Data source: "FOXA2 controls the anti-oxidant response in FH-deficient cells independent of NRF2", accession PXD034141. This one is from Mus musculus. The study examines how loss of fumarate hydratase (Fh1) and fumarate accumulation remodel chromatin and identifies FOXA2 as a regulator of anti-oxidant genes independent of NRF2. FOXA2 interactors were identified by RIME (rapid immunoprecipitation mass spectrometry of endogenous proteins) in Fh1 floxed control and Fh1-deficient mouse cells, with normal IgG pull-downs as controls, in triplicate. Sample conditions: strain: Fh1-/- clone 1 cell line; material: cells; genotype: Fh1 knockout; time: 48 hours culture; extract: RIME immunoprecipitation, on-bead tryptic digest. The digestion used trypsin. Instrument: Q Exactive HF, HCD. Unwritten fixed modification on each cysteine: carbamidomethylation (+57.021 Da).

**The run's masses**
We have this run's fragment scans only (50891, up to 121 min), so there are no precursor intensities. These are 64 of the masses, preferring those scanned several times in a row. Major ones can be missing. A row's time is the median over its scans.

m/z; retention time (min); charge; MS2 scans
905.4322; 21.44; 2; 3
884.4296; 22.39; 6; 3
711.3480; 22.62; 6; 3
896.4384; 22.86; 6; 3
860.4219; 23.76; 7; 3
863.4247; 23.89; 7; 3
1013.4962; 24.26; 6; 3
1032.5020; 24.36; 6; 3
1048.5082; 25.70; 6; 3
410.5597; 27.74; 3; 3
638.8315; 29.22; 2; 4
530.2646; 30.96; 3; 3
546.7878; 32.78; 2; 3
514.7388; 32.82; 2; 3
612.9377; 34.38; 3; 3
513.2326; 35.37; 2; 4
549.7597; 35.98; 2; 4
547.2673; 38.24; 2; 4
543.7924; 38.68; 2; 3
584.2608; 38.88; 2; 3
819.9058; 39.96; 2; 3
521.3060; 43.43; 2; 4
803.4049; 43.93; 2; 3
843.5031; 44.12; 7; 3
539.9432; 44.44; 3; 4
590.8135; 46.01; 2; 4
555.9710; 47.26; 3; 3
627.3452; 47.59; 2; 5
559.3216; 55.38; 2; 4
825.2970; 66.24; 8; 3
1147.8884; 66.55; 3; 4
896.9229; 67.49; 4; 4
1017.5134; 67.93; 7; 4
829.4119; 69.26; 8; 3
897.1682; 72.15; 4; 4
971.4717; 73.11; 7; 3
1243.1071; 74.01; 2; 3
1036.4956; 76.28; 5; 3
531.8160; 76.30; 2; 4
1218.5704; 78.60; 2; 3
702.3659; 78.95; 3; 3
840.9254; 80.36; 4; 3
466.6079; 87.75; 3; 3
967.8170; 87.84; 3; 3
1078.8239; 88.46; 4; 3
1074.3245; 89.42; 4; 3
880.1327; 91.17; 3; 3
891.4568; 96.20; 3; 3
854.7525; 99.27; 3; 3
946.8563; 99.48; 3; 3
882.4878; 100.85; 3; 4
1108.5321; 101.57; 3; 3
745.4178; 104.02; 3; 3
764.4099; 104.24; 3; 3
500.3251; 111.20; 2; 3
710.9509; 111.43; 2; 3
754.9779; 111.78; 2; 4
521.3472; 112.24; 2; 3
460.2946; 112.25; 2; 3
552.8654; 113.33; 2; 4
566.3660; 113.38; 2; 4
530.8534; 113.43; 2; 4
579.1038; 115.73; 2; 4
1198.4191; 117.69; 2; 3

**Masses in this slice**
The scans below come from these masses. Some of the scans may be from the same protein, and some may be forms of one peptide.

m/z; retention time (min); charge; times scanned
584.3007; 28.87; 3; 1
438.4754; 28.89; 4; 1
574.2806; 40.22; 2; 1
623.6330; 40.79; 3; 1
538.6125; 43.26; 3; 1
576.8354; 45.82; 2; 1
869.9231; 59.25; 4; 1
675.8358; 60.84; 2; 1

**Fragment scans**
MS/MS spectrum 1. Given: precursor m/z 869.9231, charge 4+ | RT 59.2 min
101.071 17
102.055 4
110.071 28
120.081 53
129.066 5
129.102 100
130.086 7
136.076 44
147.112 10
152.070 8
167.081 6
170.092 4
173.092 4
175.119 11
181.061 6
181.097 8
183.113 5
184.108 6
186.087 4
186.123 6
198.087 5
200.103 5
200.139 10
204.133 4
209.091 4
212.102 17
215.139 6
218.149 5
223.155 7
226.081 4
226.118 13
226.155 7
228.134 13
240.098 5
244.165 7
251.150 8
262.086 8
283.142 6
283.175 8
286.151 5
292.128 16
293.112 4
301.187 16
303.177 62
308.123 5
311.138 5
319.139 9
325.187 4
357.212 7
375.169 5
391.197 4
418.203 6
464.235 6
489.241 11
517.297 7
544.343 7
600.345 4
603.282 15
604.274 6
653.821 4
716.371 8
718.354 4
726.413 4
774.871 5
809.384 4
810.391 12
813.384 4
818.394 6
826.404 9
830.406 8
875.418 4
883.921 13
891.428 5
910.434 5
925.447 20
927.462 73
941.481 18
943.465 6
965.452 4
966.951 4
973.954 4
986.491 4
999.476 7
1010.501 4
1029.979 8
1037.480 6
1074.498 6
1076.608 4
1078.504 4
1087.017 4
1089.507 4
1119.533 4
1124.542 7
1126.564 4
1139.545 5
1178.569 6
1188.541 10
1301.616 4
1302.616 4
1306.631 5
Best hit: unassigned

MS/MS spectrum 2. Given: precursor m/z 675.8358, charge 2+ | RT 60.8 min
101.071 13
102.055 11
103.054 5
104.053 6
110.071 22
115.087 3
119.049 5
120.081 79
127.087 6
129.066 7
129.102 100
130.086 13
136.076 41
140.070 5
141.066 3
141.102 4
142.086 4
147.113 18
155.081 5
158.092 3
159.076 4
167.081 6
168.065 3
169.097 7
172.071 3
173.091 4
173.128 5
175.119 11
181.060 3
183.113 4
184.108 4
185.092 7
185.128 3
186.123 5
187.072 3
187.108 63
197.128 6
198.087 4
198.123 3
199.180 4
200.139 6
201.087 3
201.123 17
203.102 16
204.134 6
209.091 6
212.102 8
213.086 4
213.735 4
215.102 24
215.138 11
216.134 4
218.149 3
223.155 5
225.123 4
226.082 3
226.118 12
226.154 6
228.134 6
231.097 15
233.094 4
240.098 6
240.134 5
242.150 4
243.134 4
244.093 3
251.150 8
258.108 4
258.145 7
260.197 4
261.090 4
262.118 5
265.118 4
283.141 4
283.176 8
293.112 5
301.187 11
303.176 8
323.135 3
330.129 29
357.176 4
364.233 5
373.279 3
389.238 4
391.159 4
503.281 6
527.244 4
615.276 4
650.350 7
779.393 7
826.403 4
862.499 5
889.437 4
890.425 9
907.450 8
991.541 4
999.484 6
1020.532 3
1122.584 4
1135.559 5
Best hit: DVDIQEFNLEK picked at isotope +1
Estimated confidence: very strong
Next best: nothing close
From: 40S small subunit processome assembly factor 1 (Fsaf1, Q8CIL4)
Fragment matches: 129.102 (y1-H2O), 120.081 (Imm-F), 187.108 (a2), 330.129 (b3), 215.102 (b2), 147.113 (y1), 101.071 (Imm-Q), 130.086 (y1-NH3), 102.055 (Imm-E), 890.425 (y7-NH3), 907.450 (y7), 650.350 (y5), 258.145 (y2-H2O), 779.393 (y6), 503.281 (y4), 1135.559 (y9), 391.159 (int. EFN), 389.238 (y3), 357.176 (int. DIQ), 889.437 (y7-H2O), 1020.532 (y8)

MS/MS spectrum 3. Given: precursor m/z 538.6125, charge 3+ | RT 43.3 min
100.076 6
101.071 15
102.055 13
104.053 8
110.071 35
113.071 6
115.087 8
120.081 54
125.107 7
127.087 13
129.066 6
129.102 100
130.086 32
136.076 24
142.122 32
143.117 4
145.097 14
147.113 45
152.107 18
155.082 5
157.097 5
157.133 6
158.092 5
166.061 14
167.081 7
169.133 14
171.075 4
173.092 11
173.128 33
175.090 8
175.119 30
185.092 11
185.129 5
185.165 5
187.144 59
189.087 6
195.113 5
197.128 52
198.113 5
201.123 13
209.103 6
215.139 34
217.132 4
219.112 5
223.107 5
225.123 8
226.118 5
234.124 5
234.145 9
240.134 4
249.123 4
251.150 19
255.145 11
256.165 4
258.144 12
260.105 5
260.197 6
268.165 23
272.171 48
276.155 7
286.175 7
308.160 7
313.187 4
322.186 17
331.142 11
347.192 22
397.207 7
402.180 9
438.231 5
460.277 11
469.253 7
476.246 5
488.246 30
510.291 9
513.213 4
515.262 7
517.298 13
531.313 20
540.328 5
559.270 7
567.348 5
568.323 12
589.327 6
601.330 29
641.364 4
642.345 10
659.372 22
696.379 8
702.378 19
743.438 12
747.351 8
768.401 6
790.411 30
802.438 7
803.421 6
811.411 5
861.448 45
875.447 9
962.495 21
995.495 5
Best hit: IHAFVQDTTLSEPR
Estimated confidence: very strong
Next best: nothing close
From: Cap-specific mRNA (nucleoside-2'-O-)-methyltransferase 1 (Cmtr1, Q9DBC3)
Fragment matches: 120.081 (Imm-F), 272.171 (y2), 110.071 (Imm-H), 175.119 (y1), 488.246 (y4), 601.330 (y5), 251.150 (b2), 702.378 (y6), 322.186 (b3), 101.071 (Imm-Q), 102.055 (Imm-E), 568.323 (b5), 255.145 (y2-NH3), 696.379 (b6), 397.207 (b7-H2O 2+), 469.253 (b4), 803.421 (y7), 540.328 (a5), 995.495 (b9-H2O), 158.092 (y1-NH3), 811.411 (b7)

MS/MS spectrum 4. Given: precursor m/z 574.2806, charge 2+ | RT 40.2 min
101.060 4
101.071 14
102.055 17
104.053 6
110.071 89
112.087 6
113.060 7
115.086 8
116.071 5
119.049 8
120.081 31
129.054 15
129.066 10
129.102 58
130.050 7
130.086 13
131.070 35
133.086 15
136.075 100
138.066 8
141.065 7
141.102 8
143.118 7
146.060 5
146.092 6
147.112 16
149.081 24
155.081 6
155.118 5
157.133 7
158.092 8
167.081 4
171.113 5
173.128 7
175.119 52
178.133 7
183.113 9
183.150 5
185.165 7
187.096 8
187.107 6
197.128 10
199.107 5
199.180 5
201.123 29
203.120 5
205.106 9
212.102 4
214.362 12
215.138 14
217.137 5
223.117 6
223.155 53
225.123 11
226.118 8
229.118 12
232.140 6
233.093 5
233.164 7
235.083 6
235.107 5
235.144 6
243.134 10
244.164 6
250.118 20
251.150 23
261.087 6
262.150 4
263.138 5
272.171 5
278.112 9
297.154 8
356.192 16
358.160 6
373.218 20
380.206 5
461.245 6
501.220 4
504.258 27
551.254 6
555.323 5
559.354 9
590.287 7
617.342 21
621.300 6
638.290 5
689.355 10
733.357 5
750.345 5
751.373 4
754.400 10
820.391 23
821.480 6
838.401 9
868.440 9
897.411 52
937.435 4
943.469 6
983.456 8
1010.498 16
Best hit: HIFEMESVR
Estimated confidence: very strong
Next best: nothing close
From: Centrobin (Cntrob, Q8CB62)
Fragment matches: 110.071 (Imm-H), 223.155 (a2), 897.411 (y7), 175.119 (y1), 120.081 (Imm-F), 251.150 (b2), 102.055 (Imm-E), 1010.498 (y8), 158.092 (y1-NH3), 621.300 (y5), 104.053 (Imm-M), 112.087 (Imm-R-NH3), 380.206 (b3-H2O), 750.345 (y6)

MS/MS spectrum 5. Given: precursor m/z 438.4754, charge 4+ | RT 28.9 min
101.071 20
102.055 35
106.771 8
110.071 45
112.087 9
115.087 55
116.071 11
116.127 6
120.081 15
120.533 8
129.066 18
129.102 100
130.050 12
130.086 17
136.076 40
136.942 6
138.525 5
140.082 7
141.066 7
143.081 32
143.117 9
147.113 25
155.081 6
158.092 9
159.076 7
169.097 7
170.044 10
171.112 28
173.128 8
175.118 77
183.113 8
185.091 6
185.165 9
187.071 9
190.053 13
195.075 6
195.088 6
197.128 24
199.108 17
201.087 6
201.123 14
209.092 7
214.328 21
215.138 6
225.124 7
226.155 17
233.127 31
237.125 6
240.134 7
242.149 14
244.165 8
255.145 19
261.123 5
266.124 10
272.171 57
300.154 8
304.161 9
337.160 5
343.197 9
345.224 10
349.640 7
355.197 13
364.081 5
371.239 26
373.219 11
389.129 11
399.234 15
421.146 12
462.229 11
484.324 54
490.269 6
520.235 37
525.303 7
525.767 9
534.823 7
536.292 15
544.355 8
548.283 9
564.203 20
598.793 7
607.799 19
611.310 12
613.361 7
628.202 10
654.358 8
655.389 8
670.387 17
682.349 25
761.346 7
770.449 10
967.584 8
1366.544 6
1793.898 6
Best hit: RLEHSGTDGQGELVPR
Estimated confidence: very strong
Next best: nothing close
From: Centrobin (Cntrob, Q8CB62)
Fragment matches: 175.118 (y1), 272.171 (y2), 484.324 (y4), 110.071 (Imm-H), 102.055 (Imm-E), 371.239 (y3), 101.071 (Imm-Q), 255.145 (y2-NH3), 670.387 (y6), 399.234 (b3), 536.292 (b4), 112.087 (Imm-R-NH3), 158.092 (y1-NH3), 300.154 (int. GEL), 613.361 (y5)

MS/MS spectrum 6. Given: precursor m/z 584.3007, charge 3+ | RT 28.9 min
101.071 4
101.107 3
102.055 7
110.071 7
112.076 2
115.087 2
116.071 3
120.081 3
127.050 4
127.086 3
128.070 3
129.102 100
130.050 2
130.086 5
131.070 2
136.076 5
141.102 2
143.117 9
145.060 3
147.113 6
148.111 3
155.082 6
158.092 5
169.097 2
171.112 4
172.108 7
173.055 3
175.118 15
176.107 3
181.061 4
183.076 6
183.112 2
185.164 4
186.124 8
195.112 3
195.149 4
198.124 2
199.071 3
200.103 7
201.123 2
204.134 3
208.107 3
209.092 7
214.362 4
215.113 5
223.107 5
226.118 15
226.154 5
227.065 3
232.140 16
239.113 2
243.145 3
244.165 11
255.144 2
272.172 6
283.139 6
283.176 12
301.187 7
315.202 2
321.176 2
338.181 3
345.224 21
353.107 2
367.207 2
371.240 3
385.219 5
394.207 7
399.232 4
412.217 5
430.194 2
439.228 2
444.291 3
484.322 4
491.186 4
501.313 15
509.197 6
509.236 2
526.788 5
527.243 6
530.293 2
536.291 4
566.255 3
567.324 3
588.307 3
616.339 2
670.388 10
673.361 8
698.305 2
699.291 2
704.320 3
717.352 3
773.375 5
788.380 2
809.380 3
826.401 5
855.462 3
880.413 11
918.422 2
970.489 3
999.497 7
Same neutral mass as scan 5, at another charge and at about the same time. Recurring here: scan 5's b3, b4, y1, y2, y3, y4 and y6.
Best hit: RLEHSGTDGQGELVPR
Estimated confidence: strong
Next best: nothing close
From: Centrobin (Cntrob, Q8CB62)
Fragment matches: 175.118 (y1), 670.388 (y6), 186.124 (y3 2+), 110.071 (Imm-H), 102.055 (Imm-E), 272.172 (y2), 158.092 (y1-NH3), 536.291 (b4), 399.232 (b3), 484.322 (y4), 101.071 (Imm-Q), 855.462 (y8), 970.489 (y9), 371.240 (y3), 127.086 (b2-NH3 2+), 255.144 (y2-NH3)

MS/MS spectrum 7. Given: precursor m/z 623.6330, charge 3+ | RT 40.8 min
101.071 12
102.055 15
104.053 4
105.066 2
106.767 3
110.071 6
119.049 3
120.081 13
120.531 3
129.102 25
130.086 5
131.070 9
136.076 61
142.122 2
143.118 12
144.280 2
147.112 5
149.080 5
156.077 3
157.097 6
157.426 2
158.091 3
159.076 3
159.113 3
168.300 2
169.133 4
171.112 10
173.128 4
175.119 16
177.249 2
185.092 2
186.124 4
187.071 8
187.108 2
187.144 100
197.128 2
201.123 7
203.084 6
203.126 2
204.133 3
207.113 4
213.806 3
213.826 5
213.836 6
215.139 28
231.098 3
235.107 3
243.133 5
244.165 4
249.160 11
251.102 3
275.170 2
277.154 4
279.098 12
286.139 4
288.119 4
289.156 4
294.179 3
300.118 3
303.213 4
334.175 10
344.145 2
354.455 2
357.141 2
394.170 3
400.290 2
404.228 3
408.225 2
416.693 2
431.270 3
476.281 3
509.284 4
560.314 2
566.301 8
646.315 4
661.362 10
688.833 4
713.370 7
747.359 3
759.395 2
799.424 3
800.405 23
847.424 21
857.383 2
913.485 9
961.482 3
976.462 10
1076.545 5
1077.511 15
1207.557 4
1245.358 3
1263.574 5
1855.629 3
Best hit: TLYDLGETEGETEQKR
Estimated confidence: very strong
Next best: nothing close
From: 40S small subunit processome assembly factor 1 (Fsaf1, Q8CIL4)
Fragment matches: 187.144 (a2), 136.076 (Imm-Y), 215.139 (b2), 847.424 (y7), 175.119 (y1), 102.055 (Imm-E), 1077.511 (y9), 279.098 (int. YD), 101.071 (Imm-Q), 249.160 (int. LY-CO), 661.362 (y5), 976.462 (y8), 187.071 (int. GE), 1263.574 (y11), 277.154 (int. LY), 688.833 (y12 2+), 288.119 (int. GET), 286.139 (int. DLG), 303.213 (y2), 159.076 (int. GE-CO), 158.091 (y1-NH3), 251.102 (int. YD-CO), 231.098 (int. ET), 431.270 (y3), 197.128 (b2-H2O), 560.314 (y4)
Probable co-eluting peptide: VAYISFGPHAGK/2 at m/z 623.84, with 147.112 (y1), 171.112 (b2), 204.133 (y2), 275.170 (y3), 334.175 (b3), 509.284 (y5), 566.301 (y6), 713.370 (y7), 800.405 (y8), 913.485 (y9), 1076.545 (y10)

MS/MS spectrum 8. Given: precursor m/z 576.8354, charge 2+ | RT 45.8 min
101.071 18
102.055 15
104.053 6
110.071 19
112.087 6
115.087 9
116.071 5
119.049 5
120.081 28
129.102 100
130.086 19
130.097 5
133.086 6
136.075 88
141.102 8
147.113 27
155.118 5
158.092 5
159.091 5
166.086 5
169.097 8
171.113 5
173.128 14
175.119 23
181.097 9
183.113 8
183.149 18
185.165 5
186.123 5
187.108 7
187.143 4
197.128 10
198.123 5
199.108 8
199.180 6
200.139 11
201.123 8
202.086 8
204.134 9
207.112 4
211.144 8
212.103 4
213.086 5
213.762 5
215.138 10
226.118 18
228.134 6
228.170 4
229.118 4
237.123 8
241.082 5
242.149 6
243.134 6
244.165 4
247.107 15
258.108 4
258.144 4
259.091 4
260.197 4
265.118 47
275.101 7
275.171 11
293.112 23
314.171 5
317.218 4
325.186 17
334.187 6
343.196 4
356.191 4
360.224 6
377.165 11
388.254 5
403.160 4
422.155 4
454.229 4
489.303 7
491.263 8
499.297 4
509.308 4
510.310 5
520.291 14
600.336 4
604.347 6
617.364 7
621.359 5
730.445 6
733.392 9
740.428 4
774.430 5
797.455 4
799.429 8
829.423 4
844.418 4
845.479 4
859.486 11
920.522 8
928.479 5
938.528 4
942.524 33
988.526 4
Best hit: LPPASQLEGLK
Estimated confidence: strong
Next best: nothing close
From: Centrobin (Cntrob, Q8CB62)
Fragment matches: 129.102 (y1-H2O), 942.524 (y9), 147.113 (y1), 130.086 (y1-NH3), 183.149 (a2), 101.071 (Imm-Q), 102.055 (Imm-E), 520.291 (y10 2+), 211.144 (b2), 774.430 (y7), 317.218 (y3), 260.197 (y2), 845.479 (y8)

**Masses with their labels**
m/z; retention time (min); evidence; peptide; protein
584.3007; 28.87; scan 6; RLEHSGTDGQGELVPR; Cntrob
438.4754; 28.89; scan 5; RLEHSGTDGQGELVPR; Cntrob
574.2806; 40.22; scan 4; HIFEMESVR; Cntrob
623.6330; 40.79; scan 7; TLYDLGETEGETEQKR; Fsaf1
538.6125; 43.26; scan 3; IHAFVQDTTLSEPR; Cmtr1
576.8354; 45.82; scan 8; LPPASQLEGLK; Cntrob
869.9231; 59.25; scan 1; unassigned; -
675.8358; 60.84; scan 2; DVDIQEFNLEK picked at isotope +1; Fsaf1

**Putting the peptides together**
- Scans 2 and 7: 2 peptides of 40S small subunit processome assembly factor 1 (Fsaf1, Q8CIL4). These scans cover residues 25-40 and 147-157 of its 281 residues.
- Scans 4, 5, 6 and 8: 3 peptides of Centrobin (Cntrob, Q8CB62). These scans cover residues 96-104, 692-702 and 819-834 of its 887 residues.